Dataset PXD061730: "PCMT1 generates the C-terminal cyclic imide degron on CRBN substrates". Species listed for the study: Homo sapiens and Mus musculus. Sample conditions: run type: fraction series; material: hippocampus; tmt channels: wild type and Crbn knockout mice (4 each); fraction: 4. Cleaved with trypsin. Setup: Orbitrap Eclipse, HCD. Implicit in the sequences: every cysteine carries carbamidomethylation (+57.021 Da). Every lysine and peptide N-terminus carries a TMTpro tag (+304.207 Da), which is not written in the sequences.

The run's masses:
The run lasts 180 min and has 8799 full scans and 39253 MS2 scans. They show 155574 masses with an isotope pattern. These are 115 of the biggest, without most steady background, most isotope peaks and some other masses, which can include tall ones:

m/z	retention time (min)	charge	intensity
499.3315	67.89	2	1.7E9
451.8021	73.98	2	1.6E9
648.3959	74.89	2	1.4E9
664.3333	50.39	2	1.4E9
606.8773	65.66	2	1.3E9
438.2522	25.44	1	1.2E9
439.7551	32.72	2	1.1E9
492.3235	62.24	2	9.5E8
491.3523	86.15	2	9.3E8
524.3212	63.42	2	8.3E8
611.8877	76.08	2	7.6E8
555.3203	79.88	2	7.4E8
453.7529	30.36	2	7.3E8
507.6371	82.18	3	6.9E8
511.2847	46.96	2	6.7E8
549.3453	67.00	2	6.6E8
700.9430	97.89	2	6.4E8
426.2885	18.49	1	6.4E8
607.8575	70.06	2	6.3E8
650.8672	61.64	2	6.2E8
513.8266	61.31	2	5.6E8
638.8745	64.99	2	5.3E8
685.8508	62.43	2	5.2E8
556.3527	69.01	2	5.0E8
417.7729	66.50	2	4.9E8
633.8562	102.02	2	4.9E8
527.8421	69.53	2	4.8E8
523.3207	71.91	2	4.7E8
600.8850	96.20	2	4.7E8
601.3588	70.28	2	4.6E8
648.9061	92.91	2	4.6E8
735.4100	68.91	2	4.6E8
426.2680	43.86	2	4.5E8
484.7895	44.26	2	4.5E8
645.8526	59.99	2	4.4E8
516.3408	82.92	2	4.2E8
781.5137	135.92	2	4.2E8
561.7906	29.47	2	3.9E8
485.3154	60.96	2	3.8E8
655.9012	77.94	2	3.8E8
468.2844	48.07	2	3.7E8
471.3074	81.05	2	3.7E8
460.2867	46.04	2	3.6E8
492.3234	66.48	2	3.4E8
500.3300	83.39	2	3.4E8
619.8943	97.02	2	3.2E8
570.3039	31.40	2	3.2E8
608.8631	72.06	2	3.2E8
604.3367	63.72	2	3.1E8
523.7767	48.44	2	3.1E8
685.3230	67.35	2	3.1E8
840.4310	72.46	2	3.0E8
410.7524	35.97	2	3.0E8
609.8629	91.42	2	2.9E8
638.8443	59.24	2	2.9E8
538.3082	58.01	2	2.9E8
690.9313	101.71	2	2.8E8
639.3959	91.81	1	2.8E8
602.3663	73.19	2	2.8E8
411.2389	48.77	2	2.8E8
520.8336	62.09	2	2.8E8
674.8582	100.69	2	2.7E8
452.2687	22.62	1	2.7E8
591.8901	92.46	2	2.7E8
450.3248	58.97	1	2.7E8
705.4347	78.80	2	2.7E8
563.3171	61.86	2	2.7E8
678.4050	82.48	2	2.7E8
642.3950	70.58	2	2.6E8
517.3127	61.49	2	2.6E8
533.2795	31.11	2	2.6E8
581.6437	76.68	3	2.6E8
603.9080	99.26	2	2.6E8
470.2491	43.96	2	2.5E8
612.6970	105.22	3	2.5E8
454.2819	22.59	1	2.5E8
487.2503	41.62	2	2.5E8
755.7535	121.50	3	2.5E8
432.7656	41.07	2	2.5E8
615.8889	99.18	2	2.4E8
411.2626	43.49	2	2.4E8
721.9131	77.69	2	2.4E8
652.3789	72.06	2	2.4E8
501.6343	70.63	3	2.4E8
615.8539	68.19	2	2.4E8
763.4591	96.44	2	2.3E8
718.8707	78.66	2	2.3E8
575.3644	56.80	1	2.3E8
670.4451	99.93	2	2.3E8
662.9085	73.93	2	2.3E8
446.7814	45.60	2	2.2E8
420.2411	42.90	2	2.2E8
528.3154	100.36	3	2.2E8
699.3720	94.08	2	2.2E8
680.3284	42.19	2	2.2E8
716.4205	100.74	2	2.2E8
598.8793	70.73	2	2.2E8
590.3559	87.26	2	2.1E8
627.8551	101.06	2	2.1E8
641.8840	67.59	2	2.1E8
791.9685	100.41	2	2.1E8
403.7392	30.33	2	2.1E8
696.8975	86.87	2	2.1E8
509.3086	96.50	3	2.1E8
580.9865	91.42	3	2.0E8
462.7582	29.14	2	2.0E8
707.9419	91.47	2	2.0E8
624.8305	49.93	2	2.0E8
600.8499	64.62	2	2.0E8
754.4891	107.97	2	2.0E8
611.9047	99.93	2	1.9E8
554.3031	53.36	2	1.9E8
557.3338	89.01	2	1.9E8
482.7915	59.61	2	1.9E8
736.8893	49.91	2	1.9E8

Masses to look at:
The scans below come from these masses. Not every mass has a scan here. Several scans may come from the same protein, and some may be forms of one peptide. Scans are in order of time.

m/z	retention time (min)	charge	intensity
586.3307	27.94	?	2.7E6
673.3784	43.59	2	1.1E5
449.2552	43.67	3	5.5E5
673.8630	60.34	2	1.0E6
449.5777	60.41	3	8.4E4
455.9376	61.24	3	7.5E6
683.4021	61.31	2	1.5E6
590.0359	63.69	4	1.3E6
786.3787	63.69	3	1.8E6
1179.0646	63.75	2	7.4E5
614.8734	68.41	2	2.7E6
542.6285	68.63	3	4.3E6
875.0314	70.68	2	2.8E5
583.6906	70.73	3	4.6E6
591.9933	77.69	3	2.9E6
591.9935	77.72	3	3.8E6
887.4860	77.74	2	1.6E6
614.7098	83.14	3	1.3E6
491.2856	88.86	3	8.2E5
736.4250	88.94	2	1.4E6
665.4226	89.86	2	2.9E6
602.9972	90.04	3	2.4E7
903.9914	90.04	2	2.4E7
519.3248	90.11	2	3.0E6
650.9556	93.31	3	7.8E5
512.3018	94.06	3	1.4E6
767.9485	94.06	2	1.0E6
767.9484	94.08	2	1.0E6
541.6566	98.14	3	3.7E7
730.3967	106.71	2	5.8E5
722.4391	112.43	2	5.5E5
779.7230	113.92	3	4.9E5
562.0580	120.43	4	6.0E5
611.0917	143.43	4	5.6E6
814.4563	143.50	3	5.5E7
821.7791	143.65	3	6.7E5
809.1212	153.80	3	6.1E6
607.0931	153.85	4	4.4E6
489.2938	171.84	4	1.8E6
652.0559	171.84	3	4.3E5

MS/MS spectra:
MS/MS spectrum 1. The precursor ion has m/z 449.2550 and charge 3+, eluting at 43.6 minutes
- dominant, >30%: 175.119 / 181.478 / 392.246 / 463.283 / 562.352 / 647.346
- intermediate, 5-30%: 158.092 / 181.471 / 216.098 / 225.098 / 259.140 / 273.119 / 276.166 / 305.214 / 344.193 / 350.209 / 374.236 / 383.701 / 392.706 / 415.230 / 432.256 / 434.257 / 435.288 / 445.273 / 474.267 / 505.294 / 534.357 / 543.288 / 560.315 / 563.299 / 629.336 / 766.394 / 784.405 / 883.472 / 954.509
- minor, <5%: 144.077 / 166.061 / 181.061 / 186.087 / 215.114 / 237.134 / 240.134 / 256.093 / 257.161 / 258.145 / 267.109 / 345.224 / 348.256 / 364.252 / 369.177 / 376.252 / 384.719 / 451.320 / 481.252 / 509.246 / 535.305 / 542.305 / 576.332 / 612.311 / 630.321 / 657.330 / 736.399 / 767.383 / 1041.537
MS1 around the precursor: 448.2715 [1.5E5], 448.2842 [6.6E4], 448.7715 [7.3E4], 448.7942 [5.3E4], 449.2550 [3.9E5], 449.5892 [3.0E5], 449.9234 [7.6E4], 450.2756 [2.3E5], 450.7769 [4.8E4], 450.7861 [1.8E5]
Labelled peaks:
  175.119 y1
  276.166 y2
  432.256 y4
  560.315 y5
  647.346 y6
  784.405 y7
  392.706 y7²⁺
  883.472 y8
  954.509 y9
  392.246 b1
  463.283 b2
  562.352 b3
  350.209 b4²⁺
  158.092 y1-NH3
  259.140 y2-NH3
  415.230 y4-NH3
  542.305 y5-H2O
  543.288 y5-NH3
  629.336 y6-H2O
  630.321 y6-NH3
  766.394 y7-H2O
  767.383 y7-NH3
  383.701 y7-H2O²⁺
  445.273 b2-H2O
  384.719 b5-H2O²⁺
  364.252 a1
  435.288 a2
  534.357 a3
  186.087 int. QG
  216.098 int. SQ
  225.098 int. HS
  237.134 int. VH
  240.134 int. GVT-H2O
  258.145 int. GVT
  273.119 int. SQG
  305.214 intact tag
Best hit: SAVHSQGVTR
How sure: very strong, 99%
Other possibilities: none

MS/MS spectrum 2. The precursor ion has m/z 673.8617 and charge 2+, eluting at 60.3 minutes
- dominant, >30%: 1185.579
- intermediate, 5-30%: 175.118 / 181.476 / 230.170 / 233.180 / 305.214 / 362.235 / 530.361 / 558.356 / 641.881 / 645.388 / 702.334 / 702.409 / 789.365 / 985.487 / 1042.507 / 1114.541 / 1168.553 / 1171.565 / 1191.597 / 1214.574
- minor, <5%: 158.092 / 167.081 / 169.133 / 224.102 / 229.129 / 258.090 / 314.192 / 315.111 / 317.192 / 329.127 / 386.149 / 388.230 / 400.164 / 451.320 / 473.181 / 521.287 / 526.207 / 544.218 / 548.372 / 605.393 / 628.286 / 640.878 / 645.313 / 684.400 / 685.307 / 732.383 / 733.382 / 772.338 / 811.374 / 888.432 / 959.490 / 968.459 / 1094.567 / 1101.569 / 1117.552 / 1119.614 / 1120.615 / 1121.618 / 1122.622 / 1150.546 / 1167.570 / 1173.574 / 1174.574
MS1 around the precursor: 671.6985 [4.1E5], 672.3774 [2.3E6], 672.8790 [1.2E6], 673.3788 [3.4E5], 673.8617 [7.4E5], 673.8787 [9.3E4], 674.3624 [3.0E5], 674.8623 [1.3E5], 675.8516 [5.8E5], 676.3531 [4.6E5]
Labelled peaks:
  175.118 y1
  317.192 y3
  388.230 y4
  645.313 y6
  702.334 y7
  789.365 y8
  888.432 y9
  985.487 y10
  362.235 b1
  558.356 b3
  645.388 b4
  702.409 b5
  959.490 b7
  1101.569 b9
  158.092 y1-NH3
  229.129 y2-NH3
  628.286 y6-NH3
  685.307 y7-NH3
  772.338 y8-NH3
  968.459 y10-NH3
  684.400 b5-H2O
  530.361 a3
  315.111 int. GPC
  329.127 int. PCA
  386.149 int. GPCA
  400.164 int. PCAA
  305.214 intact tag
Best hit: GPVSGPCAAAR
How sure: very strong, 99%
Other possibilities: none

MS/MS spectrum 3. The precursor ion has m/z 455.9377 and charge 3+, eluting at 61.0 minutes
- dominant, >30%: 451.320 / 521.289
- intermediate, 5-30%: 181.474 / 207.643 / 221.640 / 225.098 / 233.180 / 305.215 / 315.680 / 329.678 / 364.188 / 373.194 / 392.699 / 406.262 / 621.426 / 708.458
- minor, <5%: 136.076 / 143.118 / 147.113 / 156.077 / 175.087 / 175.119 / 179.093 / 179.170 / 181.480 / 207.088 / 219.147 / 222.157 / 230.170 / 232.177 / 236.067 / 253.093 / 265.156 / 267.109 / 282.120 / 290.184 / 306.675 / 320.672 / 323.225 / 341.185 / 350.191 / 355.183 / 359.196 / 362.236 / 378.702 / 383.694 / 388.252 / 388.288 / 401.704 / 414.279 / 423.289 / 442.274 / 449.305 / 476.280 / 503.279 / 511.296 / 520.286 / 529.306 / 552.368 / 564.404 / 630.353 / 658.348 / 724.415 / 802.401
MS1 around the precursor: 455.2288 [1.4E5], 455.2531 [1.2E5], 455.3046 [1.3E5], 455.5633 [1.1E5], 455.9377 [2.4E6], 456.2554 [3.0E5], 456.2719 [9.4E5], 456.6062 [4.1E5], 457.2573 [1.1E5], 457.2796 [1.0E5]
Labelled peaks:
  451.320 y1
  564.404 y2
  621.426 y3
  708.458 y4
  406.262 b1
  521.289 b2
  658.348 b3
  329.678 b3²⁺
  373.194 b4²⁺
  802.401 b5
  401.704 b5²⁺
  503.279 b2-H2O
  320.672 b3-H2O²⁺
  364.188 b4-H2O²⁺
  392.699 b5-H2O²⁺
  630.353 a3
  207.088 int. HS-H2O
  225.098 int. HS
  253.093 int. DH
  282.120 int. HSG
  305.215 intact tag
Best hit: TDHSGIK
How sure: very strong, 99%
Other possibilities: none

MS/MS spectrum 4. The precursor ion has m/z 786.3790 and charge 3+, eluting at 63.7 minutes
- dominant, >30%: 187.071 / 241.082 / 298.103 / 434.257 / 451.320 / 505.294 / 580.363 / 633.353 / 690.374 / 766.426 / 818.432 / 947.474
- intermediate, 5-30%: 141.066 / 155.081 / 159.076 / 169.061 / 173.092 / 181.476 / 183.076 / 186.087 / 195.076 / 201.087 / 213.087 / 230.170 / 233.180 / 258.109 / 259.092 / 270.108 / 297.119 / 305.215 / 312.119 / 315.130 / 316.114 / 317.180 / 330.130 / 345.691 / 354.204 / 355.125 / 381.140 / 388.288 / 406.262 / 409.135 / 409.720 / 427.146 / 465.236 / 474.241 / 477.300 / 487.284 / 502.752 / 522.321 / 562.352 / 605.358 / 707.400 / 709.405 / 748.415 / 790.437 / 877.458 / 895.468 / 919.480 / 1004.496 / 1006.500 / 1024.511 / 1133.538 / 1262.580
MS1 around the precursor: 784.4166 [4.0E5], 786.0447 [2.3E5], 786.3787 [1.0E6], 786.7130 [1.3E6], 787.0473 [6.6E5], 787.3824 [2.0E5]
Labelled peaks:
  451.320 y1
  580.363 y2
  709.405 y3
  766.426 y4
  895.468 y5
  1024.511 y6
  434.257 b1
  505.294 b2
  633.353 b3
  690.374 b4
  818.432 b5
  947.474 b6
  1004.496 b7
  1133.538 b8
  1262.580 b9
  562.352 y2-H2O
  748.415 y4-H2O
  877.458 y5-H2O
  1006.500 y6-H2O
  487.284 b2-H2O
  406.262 a1
  477.300 a2
  605.358 a3
  790.437 a5
  919.480 a6
  159.076 int. EG-CO
  169.061 int. EG-H2O
  173.092 int. EA-CO
  183.076 int. EA-H2O
  186.087 int. QG
  187.071 int. EG
  201.087 int. EA
  241.082 int. EE-H2O
  258.109 int. QE
  259.092 int. EE
  297.119 int. GQE-H2O
  298.103 int. EGE-H2O
  312.119 int. EEA-H2O
  315.130 int. GQE
  316.114 int. EGE
  330.130 int. EEA
  305.215 intact tag
Best hit: EAQGQEGEEAEEGEEK
How sure: very strong, 99%
Other possibilities: none

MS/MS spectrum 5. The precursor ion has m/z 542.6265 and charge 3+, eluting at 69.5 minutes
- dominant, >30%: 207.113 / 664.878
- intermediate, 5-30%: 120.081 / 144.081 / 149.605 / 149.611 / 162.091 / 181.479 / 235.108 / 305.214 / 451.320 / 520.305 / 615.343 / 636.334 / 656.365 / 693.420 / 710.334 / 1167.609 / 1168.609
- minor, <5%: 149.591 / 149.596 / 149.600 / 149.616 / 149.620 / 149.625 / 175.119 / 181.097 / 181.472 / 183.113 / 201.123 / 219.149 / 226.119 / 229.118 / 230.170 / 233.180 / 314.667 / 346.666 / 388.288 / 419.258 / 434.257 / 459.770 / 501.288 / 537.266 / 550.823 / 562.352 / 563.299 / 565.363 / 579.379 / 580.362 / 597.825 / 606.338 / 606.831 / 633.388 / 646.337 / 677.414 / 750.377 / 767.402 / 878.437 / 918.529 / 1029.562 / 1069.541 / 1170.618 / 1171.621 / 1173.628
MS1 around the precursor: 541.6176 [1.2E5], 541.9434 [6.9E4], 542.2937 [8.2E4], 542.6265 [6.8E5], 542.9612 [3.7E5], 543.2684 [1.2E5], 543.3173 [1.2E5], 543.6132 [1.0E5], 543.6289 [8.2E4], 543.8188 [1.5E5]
Labelled peaks:
  451.320 y1
  580.362 y2
  677.414 y3
  434.257 b1
  563.299 b2
  710.334 b3
  562.352 y2-H2O
  646.337 b3-CH4SO
  305.214 intact tag
Best hit: EEM(+15.99)PAAPEK
How sure: strong, 90%
Other possibilities: none

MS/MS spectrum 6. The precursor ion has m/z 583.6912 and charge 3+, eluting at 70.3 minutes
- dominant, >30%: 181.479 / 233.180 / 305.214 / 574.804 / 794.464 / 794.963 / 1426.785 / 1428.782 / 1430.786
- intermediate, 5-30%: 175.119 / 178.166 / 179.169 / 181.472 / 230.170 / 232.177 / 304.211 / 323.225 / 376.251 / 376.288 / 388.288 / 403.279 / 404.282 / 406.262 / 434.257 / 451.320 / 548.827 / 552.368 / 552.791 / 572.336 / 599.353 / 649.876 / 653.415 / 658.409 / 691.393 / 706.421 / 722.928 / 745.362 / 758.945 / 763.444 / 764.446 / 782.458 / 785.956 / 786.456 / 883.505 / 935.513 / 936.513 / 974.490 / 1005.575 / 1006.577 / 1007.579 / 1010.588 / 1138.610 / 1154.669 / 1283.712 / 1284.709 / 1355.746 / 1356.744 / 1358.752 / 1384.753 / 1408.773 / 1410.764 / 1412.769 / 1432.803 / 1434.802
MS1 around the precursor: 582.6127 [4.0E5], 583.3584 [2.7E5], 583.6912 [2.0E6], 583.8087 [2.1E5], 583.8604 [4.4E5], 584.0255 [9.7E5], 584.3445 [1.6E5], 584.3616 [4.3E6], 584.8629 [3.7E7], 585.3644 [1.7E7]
Labelled peaks:
  451.320 y1
  552.368 y2
  653.415 y3
  782.458 y4
  883.505 y5
  658.409 y6²⁺
  434.257 b1
  548.827 b4²⁺
  599.353 b5²⁺
  649.876 b6²⁺
  764.446 y4-H2O
  406.262 a1
  305.214 intact tag
Best hit: EKTETTK
How sure: strong, 90%
Other possibilities: none

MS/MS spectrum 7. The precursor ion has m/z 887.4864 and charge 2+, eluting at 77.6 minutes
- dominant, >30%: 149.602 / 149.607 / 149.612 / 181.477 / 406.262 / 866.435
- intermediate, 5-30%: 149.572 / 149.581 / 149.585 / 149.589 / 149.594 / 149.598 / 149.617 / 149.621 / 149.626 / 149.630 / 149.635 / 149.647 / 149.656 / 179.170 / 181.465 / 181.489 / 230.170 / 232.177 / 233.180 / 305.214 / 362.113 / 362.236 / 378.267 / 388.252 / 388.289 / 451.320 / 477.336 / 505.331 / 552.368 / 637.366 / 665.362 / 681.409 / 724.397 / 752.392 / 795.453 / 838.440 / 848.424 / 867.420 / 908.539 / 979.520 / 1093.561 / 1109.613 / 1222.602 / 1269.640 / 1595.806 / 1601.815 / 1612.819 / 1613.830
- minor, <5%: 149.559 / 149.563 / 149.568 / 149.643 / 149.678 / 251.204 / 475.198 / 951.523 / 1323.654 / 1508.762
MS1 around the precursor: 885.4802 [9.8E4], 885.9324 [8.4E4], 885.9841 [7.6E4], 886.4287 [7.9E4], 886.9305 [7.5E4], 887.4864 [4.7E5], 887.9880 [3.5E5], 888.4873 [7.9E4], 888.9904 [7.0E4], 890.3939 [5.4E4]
Labelled peaks:
  451.320 y1
  552.368 y2
  681.409 y3
  795.453 y4
  908.539 y5
  1109.613 y7
  1269.640 y8
  406.262 b1
  505.331 b2
  665.362 b3
  752.392 b4
  866.435 b5
  979.520 b6
  1093.561 b7
  1222.602 b8
  1323.654 b9
  848.424 b5-H2O
  378.267 a1
  477.336 a2
  637.366 a3
  724.397 a4
  838.440 a5
  951.523 a6
  362.113 int. CSN
  475.198 int. CSNI
  305.214 intact tag
Best hit: TVCSNINETK
How sure: very strong, 99%
Other possibilities: none

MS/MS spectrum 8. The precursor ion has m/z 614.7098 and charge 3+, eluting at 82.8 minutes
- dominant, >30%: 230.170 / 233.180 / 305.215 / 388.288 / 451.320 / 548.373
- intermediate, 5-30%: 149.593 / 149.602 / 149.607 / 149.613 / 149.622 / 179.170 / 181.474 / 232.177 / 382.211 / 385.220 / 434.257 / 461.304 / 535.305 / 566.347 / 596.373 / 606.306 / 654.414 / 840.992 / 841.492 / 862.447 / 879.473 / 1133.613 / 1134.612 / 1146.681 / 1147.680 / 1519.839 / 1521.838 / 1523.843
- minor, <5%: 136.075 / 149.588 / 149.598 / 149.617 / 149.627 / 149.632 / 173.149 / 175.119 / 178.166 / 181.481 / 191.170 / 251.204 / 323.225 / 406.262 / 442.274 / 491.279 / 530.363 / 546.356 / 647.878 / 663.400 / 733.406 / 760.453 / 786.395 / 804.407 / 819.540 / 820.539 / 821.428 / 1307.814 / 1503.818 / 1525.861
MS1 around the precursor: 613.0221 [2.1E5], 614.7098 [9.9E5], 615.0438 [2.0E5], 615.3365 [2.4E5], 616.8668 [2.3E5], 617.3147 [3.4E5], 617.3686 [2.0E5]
Labelled peaks:
  451.320 y1
  548.373 y2
  1307.814 y6
  654.414 y6²⁺
  434.257 b1
  535.305 b2
  733.406 b4
  862.447 b5
  647.878 b6²⁺
  530.363 y2-H2O
  546.356 y4-H2O²⁺
  406.262 a1
  663.400 int. TEK
  760.453 int. PTEK
  305.215 intact tag
Best hit: ETPTEKPK
How sure: very strong, 99%
Other possibilities: none

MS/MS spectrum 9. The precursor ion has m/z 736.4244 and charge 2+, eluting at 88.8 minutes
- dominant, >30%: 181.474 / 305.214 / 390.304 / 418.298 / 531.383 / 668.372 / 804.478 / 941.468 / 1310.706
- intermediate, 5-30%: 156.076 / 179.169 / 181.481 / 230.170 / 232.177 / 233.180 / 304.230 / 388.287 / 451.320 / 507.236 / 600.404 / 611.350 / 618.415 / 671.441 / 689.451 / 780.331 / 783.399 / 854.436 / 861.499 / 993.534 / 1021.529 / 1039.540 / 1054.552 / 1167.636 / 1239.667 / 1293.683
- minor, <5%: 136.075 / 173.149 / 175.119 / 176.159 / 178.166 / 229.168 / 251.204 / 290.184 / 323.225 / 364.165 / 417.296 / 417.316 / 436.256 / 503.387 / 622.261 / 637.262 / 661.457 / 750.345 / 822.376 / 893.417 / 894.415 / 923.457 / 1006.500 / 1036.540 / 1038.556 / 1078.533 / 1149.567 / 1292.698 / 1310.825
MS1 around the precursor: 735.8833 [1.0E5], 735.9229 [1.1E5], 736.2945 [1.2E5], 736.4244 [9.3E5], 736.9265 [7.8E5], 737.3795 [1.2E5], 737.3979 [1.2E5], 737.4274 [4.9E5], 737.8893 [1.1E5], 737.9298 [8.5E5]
Labelled peaks:
  451.320 y1
  611.350 y2
  668.372 y3
  783.399 y4
  854.436 y5
  941.468 y6
  1054.552 y7
  418.298 b1
  531.383 b2
  618.415 b3
  689.451 b4
  804.478 b5
  861.499 b6
  1021.529 b7
  923.457 y6-H2O
  1036.540 y7-H2O
  600.404 b3-H2O
  671.441 b4-H2O
  390.304 a1
  503.387 a2
  661.457 a4
  993.534 a7
  305.214 intact tag
Best hit: IISAN(+0.98)GCK
How sure: very strong, 99%
Other possibilities: none

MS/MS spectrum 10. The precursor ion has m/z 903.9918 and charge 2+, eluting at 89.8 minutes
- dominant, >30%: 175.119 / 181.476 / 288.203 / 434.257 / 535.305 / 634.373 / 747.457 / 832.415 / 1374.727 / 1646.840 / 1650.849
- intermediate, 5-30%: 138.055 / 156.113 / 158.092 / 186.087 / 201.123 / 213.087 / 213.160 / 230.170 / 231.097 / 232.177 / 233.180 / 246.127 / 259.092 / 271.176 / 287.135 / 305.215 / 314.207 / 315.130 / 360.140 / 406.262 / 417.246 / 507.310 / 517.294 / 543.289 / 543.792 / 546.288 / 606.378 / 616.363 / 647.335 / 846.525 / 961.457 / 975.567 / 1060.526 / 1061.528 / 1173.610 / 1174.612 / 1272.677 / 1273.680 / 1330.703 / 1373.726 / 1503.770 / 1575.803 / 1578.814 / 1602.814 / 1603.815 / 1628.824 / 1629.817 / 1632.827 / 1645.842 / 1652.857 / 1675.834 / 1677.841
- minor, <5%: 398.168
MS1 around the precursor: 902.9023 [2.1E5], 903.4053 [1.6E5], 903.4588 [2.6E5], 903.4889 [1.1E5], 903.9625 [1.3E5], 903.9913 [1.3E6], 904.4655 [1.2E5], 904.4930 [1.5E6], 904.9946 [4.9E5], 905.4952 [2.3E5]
Labelled peaks:
  175.119 y1
  288.203 y2
  417.246 y3
  546.288 y4
  647.335 y5
  832.415 y7
  961.457 y8
  1060.526 y9
  1173.610 y10
  1272.677 y11
  1373.726 y12
  434.257 b1
  535.305 b2
  634.373 b3
  747.457 b4
  846.525 b5
  975.567 b6
  158.092 y1-NH3
  271.176 y2-NH3
  517.294 b2-H2O
  616.363 b3-H2O
  406.262 a1
  507.310 a2
  606.378 a3
  186.087 int. GQ
  201.123 int. TV
  213.087 int. TE-H2O
  213.160 int. VI
  231.097 int. TE
  259.092 int. EE
  287.135 int. GQT
  314.207 int. TVI
  315.130 int. EGQ
  360.140 int. TEE
  305.215 intact tag
  1061.528 y9 13C
Best hit: ETVIVEGQTEEIR
How sure: very strong, 99%
Other possibilities: none

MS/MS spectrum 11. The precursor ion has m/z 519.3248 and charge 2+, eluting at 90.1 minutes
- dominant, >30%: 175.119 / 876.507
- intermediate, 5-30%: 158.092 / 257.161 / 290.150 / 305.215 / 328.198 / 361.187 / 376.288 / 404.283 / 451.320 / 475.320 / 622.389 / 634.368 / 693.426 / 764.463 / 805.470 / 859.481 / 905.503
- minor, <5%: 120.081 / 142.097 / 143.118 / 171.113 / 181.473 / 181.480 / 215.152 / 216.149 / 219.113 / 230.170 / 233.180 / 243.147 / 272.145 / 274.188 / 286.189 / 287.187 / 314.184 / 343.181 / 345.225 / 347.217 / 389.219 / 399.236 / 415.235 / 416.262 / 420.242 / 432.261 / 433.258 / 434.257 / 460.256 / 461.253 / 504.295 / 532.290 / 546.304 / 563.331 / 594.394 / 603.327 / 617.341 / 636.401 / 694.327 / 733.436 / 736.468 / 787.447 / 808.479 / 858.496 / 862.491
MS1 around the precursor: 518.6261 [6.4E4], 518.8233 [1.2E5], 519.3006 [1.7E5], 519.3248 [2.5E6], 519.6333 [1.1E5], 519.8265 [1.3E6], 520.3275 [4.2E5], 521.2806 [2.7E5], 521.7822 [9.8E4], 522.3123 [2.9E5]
Labelled peaks:
  175.119 y1
  274.188 y2
  345.225 y3
  416.262 y4
  563.331 y5
  634.368 y6
  404.283 b1
  475.320 b2
  622.389 b3
  693.426 b4
  764.463 b5
  158.092 y1-NH3
  257.161 y2-NH3
  328.198 y3-NH3
  399.236 y4-NH3
  546.304 y5-NH3
  617.341 y6-NH3
  376.288 a1
  594.394 a3
  736.468 a5
  143.118 int. AV-CO
  171.113 int. AV
  219.113 int. AF
  290.150 int. AFA
  361.187 int. AFAA
  389.219 int. FAAV
  120.081 imm. F
  305.215 intact tag
Best hit: VAFAAVR
How sure: very strong, 99%
Other possibilities: none

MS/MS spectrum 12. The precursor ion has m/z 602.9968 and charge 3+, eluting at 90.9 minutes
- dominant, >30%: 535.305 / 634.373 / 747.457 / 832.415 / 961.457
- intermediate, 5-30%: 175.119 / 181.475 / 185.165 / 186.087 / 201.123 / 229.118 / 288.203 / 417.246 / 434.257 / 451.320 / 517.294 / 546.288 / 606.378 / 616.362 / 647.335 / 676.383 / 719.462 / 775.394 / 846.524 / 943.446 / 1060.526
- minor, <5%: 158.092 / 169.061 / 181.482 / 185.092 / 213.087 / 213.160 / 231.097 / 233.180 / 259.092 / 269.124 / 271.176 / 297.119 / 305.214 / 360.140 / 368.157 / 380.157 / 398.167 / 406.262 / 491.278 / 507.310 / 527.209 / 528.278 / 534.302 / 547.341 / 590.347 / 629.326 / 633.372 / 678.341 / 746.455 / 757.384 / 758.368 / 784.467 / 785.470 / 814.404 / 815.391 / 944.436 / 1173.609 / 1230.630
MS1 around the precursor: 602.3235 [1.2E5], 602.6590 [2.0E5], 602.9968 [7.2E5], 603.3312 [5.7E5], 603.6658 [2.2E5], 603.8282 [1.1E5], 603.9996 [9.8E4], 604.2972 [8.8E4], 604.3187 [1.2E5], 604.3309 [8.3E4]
Same neutral mass as scan 10, at another charge. Recurring here: scan 10's y2, y3, y4, y5, y7, y8, y9 and y10.
Labelled peaks:
  175.119 y1
  288.203 y2
  417.246 y3
  546.288 y4
  647.335 y5
  775.394 y6
  832.415 y7
  961.457 y8
  1060.526 y9
  1173.609 y10
  434.257 b1
  535.305 b2
  634.373 b3
  747.457 b4
  846.524 b5
  158.092 y1-NH3
  271.176 y2-NH3
  528.278 y4-H2O
  629.326 y5-H2O
  757.384 y6-H2O
  758.368 y6-NH3
  814.404 y7-H2O
  815.391 y7-NH3
  943.446 y8-H2O
  944.436 y8-NH3
  517.294 b2-H2O
  616.362 b3-H2O
  406.262 a1
  507.310 a2
  606.378 a3
  719.462 a4
  185.165 int. VI-CO
  186.087 int. GQ
  201.123 int. TV
  213.087 int. TE-H2O
  213.160 int. VI
  229.118 int. VE
  231.097 int. TE
  259.092 int. EE
  360.140 int. TEE
  305.214 intact tag
Best hit: ETVIVEGQTEEIR
How sure: very strong, 99%
Other possibilities: none

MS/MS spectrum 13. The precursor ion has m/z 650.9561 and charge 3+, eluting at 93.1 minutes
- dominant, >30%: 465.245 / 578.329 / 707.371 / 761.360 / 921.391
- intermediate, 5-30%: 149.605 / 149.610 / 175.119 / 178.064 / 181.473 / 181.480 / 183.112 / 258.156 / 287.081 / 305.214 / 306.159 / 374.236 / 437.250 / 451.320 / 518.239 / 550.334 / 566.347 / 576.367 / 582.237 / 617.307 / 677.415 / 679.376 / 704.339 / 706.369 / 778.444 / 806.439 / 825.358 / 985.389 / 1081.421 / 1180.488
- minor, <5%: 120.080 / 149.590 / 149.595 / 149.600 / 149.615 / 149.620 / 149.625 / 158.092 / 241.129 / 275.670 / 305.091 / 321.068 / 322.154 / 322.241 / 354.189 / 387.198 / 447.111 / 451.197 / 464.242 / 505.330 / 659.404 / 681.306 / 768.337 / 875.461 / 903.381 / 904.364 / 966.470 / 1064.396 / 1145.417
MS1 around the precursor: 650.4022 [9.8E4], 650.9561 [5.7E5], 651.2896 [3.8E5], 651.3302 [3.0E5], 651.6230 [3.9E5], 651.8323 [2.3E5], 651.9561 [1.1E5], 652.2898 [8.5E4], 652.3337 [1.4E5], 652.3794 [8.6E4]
Labelled peaks:
  175.119 y1
  322.154 y2
  451.197 y3
  582.237 y4
  681.306 y5
  768.337 y6
  825.358 y7
  985.389 y8
  1145.417 y9
  465.245 b1
  578.329 b2
  707.371 b3
  806.439 b4
  966.470 b5
  158.092 y1-NH3
  258.156 y2-CH4SO
  387.198 y3-CH4SO
  518.239 y4-CH4SO
  617.307 y5-CH4SO
  704.339 y6-CH4SO
  761.360 y7-CH4SO
  921.391 y8-CH4SO
  1081.421 y9-CH4SO
  1180.488 y10-CH4SO
  437.250 a1
  550.334 a2
  679.376 a3
  778.444 a4
  287.081 int. CGS-H2O
  305.091 int. CGS
  321.068 int. CC
  305.214 intact tag
Best hit: CIEVCCGSVMEM(+15.99)R
How sure: moderate, 75%
Other possibilities: CIEVCCGSVM(+15.99)EMR, very weak, 20%

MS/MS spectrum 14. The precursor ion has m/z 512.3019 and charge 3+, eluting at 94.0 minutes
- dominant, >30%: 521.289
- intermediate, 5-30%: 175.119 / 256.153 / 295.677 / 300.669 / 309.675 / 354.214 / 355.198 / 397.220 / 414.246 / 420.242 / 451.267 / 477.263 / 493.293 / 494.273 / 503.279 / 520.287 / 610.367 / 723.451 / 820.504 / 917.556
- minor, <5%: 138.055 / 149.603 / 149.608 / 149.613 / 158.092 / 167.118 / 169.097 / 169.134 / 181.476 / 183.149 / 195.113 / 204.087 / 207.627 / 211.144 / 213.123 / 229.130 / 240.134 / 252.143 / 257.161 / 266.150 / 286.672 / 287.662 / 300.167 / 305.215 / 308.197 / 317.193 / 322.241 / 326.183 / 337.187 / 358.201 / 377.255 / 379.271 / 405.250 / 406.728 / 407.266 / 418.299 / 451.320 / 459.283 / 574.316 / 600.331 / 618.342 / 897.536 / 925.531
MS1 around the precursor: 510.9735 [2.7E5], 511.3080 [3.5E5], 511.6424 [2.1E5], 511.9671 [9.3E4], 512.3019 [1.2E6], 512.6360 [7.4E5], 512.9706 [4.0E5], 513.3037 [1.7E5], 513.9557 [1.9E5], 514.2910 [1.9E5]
Labelled peaks:
  175.119 y1
  317.193 y3
  414.246 y4
  207.627 y4²⁺
  256.153 y5²⁺
  610.367 y6
  723.451 y7
  820.504 y8
  917.556 y9
  459.283 y9²⁺
  420.242 b1
  521.289 b2
  618.342 b3
  925.531 b6
  158.092 y1-NH3
  229.130 y2-NH3
  300.167 y3-NH3
  397.220 y4-NH3
  494.273 y5-NH3
  503.279 b2-H2O
  600.331 b3-H2O
  493.293 a2
  897.536 a6
  167.118 int. PP-CO
  169.097 int. PA
  183.149 int. PL-CO
  195.113 int. PP
  211.144 int. PL
  240.134 int. PAA
  266.150 int. PPA
  308.197 int. PPL
  337.187 int. PPAA
  405.250 int. PPPL
  407.266 int. PPLV
  305.215 intact tag
Best hit: DTPPPLVPPAAR
How sure: very strong, 99%
Other possibilities: none

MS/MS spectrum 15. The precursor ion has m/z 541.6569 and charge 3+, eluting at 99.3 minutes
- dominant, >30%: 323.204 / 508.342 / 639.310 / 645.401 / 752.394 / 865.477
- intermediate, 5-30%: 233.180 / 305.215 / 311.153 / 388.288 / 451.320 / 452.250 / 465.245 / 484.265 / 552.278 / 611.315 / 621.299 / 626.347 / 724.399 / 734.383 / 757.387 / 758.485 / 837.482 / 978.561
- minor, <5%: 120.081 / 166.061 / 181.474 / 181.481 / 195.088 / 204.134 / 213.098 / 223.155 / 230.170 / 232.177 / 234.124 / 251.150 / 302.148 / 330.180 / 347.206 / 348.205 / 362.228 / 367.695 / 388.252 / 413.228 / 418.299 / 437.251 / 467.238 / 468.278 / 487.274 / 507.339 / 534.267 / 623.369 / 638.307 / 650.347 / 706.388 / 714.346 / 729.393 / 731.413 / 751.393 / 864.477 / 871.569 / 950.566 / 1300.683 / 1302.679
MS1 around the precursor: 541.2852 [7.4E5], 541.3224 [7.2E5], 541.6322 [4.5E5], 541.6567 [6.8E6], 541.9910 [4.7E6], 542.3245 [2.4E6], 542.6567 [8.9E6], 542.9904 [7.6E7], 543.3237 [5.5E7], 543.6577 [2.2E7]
Labelled peaks:
  451.320 y1
  508.342 y2
  645.401 y3
  323.204 y3²⁺
  758.485 y4
  871.569 y5
  465.245 b1
  552.278 b2
  639.310 b3
  752.394 b4
  865.477 b5
  978.561 b6
  534.267 b2-H2O
  621.299 b3-H2O
  734.383 b4-H2O
  437.251 a1
  611.315 a3
  724.399 a4
  837.482 a5
  950.566 a6
  195.088 int. HG
  223.155 int. LH-CO
  251.150 int. LH
  305.215 intact tag
Best hit: CSSILLHGK
How sure: very strong, 99%
Other possibilities: none

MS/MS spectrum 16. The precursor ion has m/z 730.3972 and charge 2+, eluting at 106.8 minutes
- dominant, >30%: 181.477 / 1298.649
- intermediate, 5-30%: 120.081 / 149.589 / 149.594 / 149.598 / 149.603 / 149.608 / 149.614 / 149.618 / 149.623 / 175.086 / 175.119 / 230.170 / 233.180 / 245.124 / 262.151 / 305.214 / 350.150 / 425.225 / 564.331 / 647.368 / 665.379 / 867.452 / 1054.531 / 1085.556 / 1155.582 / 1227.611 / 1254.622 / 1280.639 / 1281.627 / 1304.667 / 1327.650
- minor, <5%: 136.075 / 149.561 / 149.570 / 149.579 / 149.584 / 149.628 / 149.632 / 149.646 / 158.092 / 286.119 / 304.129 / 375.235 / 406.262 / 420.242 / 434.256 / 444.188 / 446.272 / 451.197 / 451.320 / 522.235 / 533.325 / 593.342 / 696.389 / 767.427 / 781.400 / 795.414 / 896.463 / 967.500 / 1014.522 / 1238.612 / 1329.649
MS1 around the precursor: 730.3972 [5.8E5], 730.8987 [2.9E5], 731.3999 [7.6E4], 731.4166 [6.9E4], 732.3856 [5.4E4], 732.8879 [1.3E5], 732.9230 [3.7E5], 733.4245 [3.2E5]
Labelled peaks:
  175.119 y1
  262.151 y2
  375.235 y3
  446.272 y4
  593.342 y5
  795.414 y6
  896.463 y7
  967.500 y8
  1054.531 y9
  406.262 b1
  564.331 b3
  665.379 b4
  867.452 b5
  1014.522 b6
  1085.556 b7
  158.092 y1-NH3
  245.124 y2-NH3
  647.368 b4-H2O
  451.197 int. TW(+15.99)F
  522.235 int. ATW(+15.99)F
  120.081 imm. F
  305.214 intact tag
Best hit: TSATW(+15.99)FALSR
How sure: strong, 90%
Other possibilities: none

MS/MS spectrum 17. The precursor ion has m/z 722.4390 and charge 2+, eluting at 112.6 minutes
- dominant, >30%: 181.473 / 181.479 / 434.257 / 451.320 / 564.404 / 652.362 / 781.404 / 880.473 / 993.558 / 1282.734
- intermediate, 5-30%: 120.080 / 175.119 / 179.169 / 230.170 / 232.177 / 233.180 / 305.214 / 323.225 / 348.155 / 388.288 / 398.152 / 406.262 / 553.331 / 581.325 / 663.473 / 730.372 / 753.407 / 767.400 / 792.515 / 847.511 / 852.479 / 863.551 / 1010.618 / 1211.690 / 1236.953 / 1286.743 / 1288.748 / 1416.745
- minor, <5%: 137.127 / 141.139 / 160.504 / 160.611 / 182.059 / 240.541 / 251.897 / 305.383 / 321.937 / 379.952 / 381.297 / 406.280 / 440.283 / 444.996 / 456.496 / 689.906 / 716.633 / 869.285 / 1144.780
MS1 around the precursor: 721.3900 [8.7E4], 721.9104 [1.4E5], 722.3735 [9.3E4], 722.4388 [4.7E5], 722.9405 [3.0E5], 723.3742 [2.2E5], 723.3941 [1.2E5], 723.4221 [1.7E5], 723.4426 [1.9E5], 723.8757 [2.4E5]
Labelled peaks:
  451.320 y1
  564.404 y2
  663.473 y3
  792.515 y4
  863.551 y5
  1010.618 y6
  434.257 b1
  581.325 b2
  652.362 b3
  781.404 b4
  880.473 b5
  993.558 b6
  406.262 a1
  553.331 a2
  753.407 a4
  852.479 a5
  348.155 int. FAQ(+0.98)
  120.080 imm. F
  305.214 intact tag
Best hit: EFAQ(+0.98)VIK
How sure: very strong, 99%
Other possibilities: none

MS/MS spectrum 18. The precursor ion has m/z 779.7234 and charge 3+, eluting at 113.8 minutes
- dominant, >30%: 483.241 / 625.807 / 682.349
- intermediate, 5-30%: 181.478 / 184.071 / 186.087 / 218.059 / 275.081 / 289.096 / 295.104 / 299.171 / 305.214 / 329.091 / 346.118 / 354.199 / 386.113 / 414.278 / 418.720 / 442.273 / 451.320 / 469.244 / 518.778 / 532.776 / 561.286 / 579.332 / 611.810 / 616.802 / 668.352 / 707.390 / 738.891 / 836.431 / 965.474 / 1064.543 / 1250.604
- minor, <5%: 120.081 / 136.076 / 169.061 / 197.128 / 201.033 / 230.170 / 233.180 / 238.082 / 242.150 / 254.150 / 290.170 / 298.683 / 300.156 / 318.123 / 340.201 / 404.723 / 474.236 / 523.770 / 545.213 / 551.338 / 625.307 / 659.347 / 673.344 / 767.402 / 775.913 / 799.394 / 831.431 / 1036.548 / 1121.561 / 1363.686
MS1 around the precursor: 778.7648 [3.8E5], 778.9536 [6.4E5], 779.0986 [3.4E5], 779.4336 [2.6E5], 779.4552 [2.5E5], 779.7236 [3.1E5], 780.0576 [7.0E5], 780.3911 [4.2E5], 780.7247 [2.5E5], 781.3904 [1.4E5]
Labelled peaks:
  442.273 b1
  579.332 b2
  290.170 b2²⁺
  707.390 b3
  354.199 b3²⁺
  836.431 b4
  418.720 b4²⁺
  965.474 b5
  483.241 b5²⁺
  1064.543 b6
  532.776 b6²⁺
  1121.561 b7
  561.286 b7²⁺
  1250.604 b8
  625.807 b8²⁺
  1363.686 b9
  682.349 b9²⁺
  738.891 b10²⁺
  767.402 b11²⁺
  831.431 b12²⁺
  474.236 b5-H2O²⁺
  523.770 b6-H2O²⁺
  616.802 b8-H2O²⁺
  673.344 b9-H2O²⁺
  414.278 a1
  551.338 a2
  1036.548 a6
  186.087 int. GQ
  218.059 int. GC
  242.150 int. QI
  275.081 int. GCG
  289.096 int. CGA
  299.171 int. LGQ
  300.156 int. GEL
  346.118 int. QGC
  305.214 intact tag
Best hit: HHQEEVGELLGQIQGCGAA
How sure: very strong, 99%
Other possibilities: none

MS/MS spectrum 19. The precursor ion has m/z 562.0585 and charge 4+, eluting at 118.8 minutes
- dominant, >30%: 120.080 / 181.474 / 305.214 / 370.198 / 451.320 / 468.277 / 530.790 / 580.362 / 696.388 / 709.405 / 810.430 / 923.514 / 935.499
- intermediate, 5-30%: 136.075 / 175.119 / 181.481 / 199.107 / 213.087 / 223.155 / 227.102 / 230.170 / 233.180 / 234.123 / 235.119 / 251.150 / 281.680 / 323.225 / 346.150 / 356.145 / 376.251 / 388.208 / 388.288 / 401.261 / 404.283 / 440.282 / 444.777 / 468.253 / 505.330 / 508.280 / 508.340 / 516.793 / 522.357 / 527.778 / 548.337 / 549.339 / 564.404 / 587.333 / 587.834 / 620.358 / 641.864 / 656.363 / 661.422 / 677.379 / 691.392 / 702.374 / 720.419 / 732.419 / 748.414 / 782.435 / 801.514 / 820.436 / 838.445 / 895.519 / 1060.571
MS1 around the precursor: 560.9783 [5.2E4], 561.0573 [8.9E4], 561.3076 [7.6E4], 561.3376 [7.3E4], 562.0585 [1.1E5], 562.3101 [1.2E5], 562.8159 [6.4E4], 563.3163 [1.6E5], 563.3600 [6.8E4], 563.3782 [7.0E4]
Labelled peaks:
  451.320 y1
  580.362 y2
  709.405 y3
  838.445 y4
  935.499 y5
  468.253 y5²⁺
  468.277 b1
  696.388 b3
  810.430 b4
  923.514 b5
  1060.571 b6
  530.790 b6²⁺
  587.333 b7²⁺
  281.680 y2-H2O²⁺
  691.392 y3-H2O
  820.436 y4-H2O
  527.778 y6-H2O²⁺
  440.282 a1
  782.435 a4
  895.519 a5
  199.107 int. PE-CO
  223.155 int. IH-CO
  227.102 int. PE
  235.119 int. HP
  251.150 int. IH
  356.145 int. PEE
  388.208 int. HLH
  136.075 imm. Y
  305.214 intact tag
  587.834 b7²⁺ 13C
Best hit: YLDNIHLHPEEEK
How sure: very strong, 99%
Other possibilities: none

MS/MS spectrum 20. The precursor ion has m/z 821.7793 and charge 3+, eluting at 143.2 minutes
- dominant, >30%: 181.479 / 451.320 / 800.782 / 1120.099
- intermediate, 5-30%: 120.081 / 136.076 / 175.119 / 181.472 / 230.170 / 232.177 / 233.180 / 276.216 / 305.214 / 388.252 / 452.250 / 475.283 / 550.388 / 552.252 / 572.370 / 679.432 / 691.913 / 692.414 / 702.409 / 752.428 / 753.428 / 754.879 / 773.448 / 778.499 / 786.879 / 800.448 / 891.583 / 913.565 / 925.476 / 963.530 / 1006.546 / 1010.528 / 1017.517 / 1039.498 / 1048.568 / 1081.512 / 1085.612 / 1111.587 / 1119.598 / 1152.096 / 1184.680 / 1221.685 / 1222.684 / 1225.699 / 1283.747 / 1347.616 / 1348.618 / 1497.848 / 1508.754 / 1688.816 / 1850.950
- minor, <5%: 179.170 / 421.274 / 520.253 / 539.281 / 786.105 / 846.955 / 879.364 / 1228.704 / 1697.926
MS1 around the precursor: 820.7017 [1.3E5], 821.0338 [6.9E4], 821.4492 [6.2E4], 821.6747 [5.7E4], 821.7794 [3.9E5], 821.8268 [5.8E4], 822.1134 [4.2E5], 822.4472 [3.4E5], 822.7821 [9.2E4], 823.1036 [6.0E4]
Labelled peaks:
  451.320 y1
  550.388 y2
  679.432 y3
  778.499 y4
  891.583 y5
  1085.612 y7
  1184.680 y8
  1283.747 y9
  691.913 y10²⁺
  1497.848 y11
  1697.926 y13
  1006.546 y16²⁺
  452.250 b1
  539.281 b2
  1081.512 b7
  475.283 b2-CH4SO
  702.409 b4-CH4SO
  773.448 b5-CH4SO
  1017.517 b7-CH4SO
  1508.754 b12-CH4SO
  800.448 precursor-CH4SO³⁺
  305.214 intact tag
  692.414 y10²⁺ 13C
  800.782 precursor-CH4SO³⁺ 13C
Best hit: M(+15.99)SINAEDVVVGDLVEVK with a sodium ion in place of a proton (+21.982 Da); the site is not settled
How sure: strong, 90%
Other possibilities: none

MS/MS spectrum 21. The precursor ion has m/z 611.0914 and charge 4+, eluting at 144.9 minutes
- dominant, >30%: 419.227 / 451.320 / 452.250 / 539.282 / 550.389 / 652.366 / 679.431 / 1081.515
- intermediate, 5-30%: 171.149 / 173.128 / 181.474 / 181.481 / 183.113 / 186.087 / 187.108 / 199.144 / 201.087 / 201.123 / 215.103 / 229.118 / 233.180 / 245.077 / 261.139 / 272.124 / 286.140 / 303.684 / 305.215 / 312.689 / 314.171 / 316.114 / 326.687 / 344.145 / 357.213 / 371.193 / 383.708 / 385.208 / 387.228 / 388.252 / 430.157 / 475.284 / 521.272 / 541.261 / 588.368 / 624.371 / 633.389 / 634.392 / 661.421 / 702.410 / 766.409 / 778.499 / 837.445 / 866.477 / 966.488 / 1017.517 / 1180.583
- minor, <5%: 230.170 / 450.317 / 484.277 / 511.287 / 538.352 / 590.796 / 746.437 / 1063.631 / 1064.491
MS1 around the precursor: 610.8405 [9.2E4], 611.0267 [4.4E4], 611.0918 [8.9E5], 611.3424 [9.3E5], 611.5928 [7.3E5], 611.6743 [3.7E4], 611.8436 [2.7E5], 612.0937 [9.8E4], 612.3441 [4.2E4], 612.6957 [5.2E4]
Against scan 20, the neutral mass is about 21.98 Da lighter. Recurring here: that scan's b1, b2, b7, y1, y2, y3 and y4. Shifted by that mass: that scan's y7 to 1063.631.
Labelled peaks:
  451.320 y1
  550.389 y2
  679.431 y3
  778.499 y4
  1063.631 y7
  452.250 b1
  539.282 b2
  652.366 b3
  766.409 b4
  837.445 b5
  966.488 b6
  1081.515 b7
  1180.583 b8
  661.421 y3-H2O
  475.284 b2-CH4SO
  521.272 b2-H2O
  588.368 b3-CH4SO
  702.410 b4-CH4SO
  1017.517 b7-CH4SO
  1064.491 b7-NH3
  511.287 a2
  624.371 a3
  171.149 int. VV-CO
  173.128 int. SI-CO
  183.113 int. SI-H2O
  186.087 int. NA
  187.108 int. DV-CO
  199.144 int. VV
  201.087 int. AE
  201.123 int. SI
  215.103 int. DV
  229.118 int. DL
  245.077 int. ED
  272.124 int. VGD
  286.140 int. GDL
  314.171 int. DVV
  316.114 int. AED
  344.145 int. EDV
  371.193 int. VVGD
  385.208 int. VGDL
  430.157 int. NAED
  305.215 intact tag
Best hit: M(+15.99)SINAEDVVVGDLVEVK
How sure: very strong, 99%
Other possibilities: none

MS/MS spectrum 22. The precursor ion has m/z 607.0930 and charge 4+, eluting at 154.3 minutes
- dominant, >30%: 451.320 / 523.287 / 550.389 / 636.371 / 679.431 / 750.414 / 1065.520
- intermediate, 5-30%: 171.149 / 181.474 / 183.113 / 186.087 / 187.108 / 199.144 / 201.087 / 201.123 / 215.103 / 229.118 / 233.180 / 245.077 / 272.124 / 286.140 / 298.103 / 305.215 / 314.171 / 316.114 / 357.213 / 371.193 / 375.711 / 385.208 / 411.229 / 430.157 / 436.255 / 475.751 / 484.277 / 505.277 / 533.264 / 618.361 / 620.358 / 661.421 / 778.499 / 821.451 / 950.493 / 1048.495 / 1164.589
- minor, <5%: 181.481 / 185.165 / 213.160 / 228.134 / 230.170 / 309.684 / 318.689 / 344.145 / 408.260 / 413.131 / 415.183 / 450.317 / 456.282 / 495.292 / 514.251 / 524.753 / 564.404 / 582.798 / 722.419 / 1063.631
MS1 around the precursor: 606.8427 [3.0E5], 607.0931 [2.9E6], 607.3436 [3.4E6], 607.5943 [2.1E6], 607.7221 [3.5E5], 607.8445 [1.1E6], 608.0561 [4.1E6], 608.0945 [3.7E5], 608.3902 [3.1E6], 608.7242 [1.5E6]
Against scan 21, the neutral mass is about 15.99 Da lighter. The peaks in common include that scan's y1, y2, y3, y4 and y7. Moved by the same mass: that scan's b1 to 436.255, b2 to 523.287, b3 to 636.371, b4 to 750.414, b5 to 821.451.
Labelled peaks:
  451.320 y1
  550.389 y2
  679.431 y3
  778.499 y4
  1063.631 y7
  436.255 b1
  523.287 b2
  636.371 b3
  750.414 b4
  821.451 b5
  950.493 b6
  1065.520 b7
  1164.589 b8
  661.421 y3-H2O
  505.277 b2-H2O
  618.361 b3-H2O
  1048.495 b7-NH3
  408.260 a1
  495.292 a2
  722.419 a4
  171.149 int. VV-CO
  183.113 int. SI-H2O
  185.165 int. LV-CO
  186.087 int. NA
  187.108 int. DV-CO
  199.144 int. VV
  201.087 int. AE
  201.123 int. SI
  213.160 int. LV
  215.103 int. DV
  228.134 int. IN
  229.118 int. DL
  245.077 int. ED
  272.124 int. VGD
  286.140 int. GDL
  298.103 int. AED-H2O
  314.171 int. DVV
  316.114 int. AED
  344.145 int. EDV
  371.193 int. VVGD
  385.208 int. VGDL
  415.183 int. AEDV
  430.157 int. NAED
  305.215 intact tag
Best hit: MSINAEDVVVGDLVEVK
How sure: very strong, 99%
Other possibilities: none

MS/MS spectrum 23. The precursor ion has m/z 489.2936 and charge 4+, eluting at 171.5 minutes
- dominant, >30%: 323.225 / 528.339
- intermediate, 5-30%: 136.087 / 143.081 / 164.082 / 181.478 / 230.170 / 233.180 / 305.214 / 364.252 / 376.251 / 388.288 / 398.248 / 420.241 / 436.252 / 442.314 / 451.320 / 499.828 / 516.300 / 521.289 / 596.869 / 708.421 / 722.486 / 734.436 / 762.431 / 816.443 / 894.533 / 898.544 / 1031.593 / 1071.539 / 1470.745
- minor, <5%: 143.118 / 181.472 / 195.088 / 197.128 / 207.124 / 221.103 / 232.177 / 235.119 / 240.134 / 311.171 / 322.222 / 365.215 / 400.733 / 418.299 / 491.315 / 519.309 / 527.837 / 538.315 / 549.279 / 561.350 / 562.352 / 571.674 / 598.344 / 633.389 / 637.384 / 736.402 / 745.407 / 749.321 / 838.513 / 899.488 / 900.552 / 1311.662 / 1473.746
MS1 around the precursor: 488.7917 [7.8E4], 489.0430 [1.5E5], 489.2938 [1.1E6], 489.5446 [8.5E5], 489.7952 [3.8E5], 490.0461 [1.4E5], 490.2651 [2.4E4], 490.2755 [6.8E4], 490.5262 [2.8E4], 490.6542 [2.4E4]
Labelled peaks:
  451.320 y1
  442.314 y2²⁺
  499.828 y3²⁺
  528.339 y4²⁺
  596.869 y5²⁺
  398.248 y5³⁺
  376.251 b1
  633.389 b4
  762.431 b5
  899.488 b6
  1071.539 b8
  491.315 y3-NH3²⁺
  734.436 a5
  305.214 intact tag
Best hit: AAVSEHGDKK
How sure: very strong, 99%
Other possibilities: none

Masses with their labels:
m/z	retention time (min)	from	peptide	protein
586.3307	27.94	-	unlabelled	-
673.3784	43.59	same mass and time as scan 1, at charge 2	SAVHSQGVTR	Wdr77
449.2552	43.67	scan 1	SAVHSQGVTR	Wdr77
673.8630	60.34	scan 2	GPVSGPCAAAR	Prex1
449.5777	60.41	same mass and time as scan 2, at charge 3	GPVSGPCAAAR	Prex1
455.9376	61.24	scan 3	TDHSGIK	Prex1
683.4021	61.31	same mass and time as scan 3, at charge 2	TDHSGIK	Prex1
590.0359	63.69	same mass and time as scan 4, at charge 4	EAQGQEGEEAEEGEEK	Nefh
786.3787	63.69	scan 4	EAQGQEGEEAEEGEEK	Nefh
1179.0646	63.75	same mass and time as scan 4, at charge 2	EAQGQEGEEAEEGEEK	Nefh
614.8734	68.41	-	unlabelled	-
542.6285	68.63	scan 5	EEM(+15.99)PAAPEK	Nefh
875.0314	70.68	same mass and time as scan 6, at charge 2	EKTETTK	Nefh
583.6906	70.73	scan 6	EKTETTK	Nefh
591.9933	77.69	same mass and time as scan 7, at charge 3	TVCSNINETK	Prex1
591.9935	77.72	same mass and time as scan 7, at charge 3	TVCSNINETK	Prex1
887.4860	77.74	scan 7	TVCSNINETK	Prex1
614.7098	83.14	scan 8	ETPTEKPK	Nefh
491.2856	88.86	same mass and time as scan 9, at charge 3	IISAN(+0.98)GCK	Atp1a1
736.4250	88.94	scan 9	IISAN(+0.98)GCK	Atp1a1
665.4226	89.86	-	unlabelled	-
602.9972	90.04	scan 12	ETVIVEGQTEEIR	Nefh
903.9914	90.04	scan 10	ETVIVEGQTEEIR	Nefh
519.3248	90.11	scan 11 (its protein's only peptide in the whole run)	VAFAAVR	Cbln3 (rests on one peptide)
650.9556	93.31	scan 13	CIEVCCGSVMEM(+15.99)R (site uncertain)	Atp1a1
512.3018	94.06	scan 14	DTPPPLVPPAAR	Wdr77
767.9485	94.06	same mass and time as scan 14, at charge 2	DTPPPLVPPAAR	Wdr77
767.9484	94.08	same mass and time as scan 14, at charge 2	DTPPPLVPPAAR	Wdr77
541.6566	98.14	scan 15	CSSILLHGK	Atp1a1
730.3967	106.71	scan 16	TSATW(+15.99)FALSR	Atp1a1
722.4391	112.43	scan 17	EFAQ(+0.98)VIK	Fh
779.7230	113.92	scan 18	HHQEEVGELLGQIQGCGAA	Nefh
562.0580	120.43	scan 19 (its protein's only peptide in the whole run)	YLDNIHLHPEEEK	Ubxn6 (rests on one peptide)
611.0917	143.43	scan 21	M(+15.99)SINAEDVVVGDLVEVK	Atp1a1
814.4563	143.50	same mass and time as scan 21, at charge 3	M(+15.99)SINAEDVVVGDLVEVK	Atp1a1
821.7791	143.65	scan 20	M(+15.99)SINAEDVVVGDLVEVK with a sodium ion in place of a proton (+21.982 Da); the site is not settled	Atp1a1
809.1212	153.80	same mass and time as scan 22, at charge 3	MSINAEDVVVGDLVEVK	Atp1a1
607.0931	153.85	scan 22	MSINAEDVVVGDLVEVK	Atp1a1
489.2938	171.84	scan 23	AAVSEHGDKK	Atp1a1
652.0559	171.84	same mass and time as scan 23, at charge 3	AAVSEHGDKK	Atp1a1

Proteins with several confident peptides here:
- Scans 1 and 14: 2 peptides of Methylosome protein WDR77 (Wdr77, Q99J09). These scans cover residues 4-15 and 251-260 of its 342 residues.
- Scans 2, 3 and 7: 3 peptides of Phosphatidylinositol 3,4,5-trisphosphate-dependent Rac exchanger 1 protein (Prex1, Q69ZK0). These scans cover residues 26-36, 227-236 and 1130-1136 of its 1650 residues.
- Scans 4, 5, 6, 8, 10, 12 and 18: 6 peptides of Neurofilament heavy polypeptide (Nefh, P19246). These scans cover residues 231-249, 451-463, 475-490, 938-945, 983-989 and 1012-1020 of its 1090 residues.
- Scans 9, 13, 15, 16, 20, 21, 22 and 23: 6 peptides of Sodium/potassium-transporting ATPase subunit alpha-1 (Atp1a1, Q8VDN2). These scans cover residues 13-22, 178-194, 205-212, 414-423, 459-471 and 518-526 of its 1023 residues.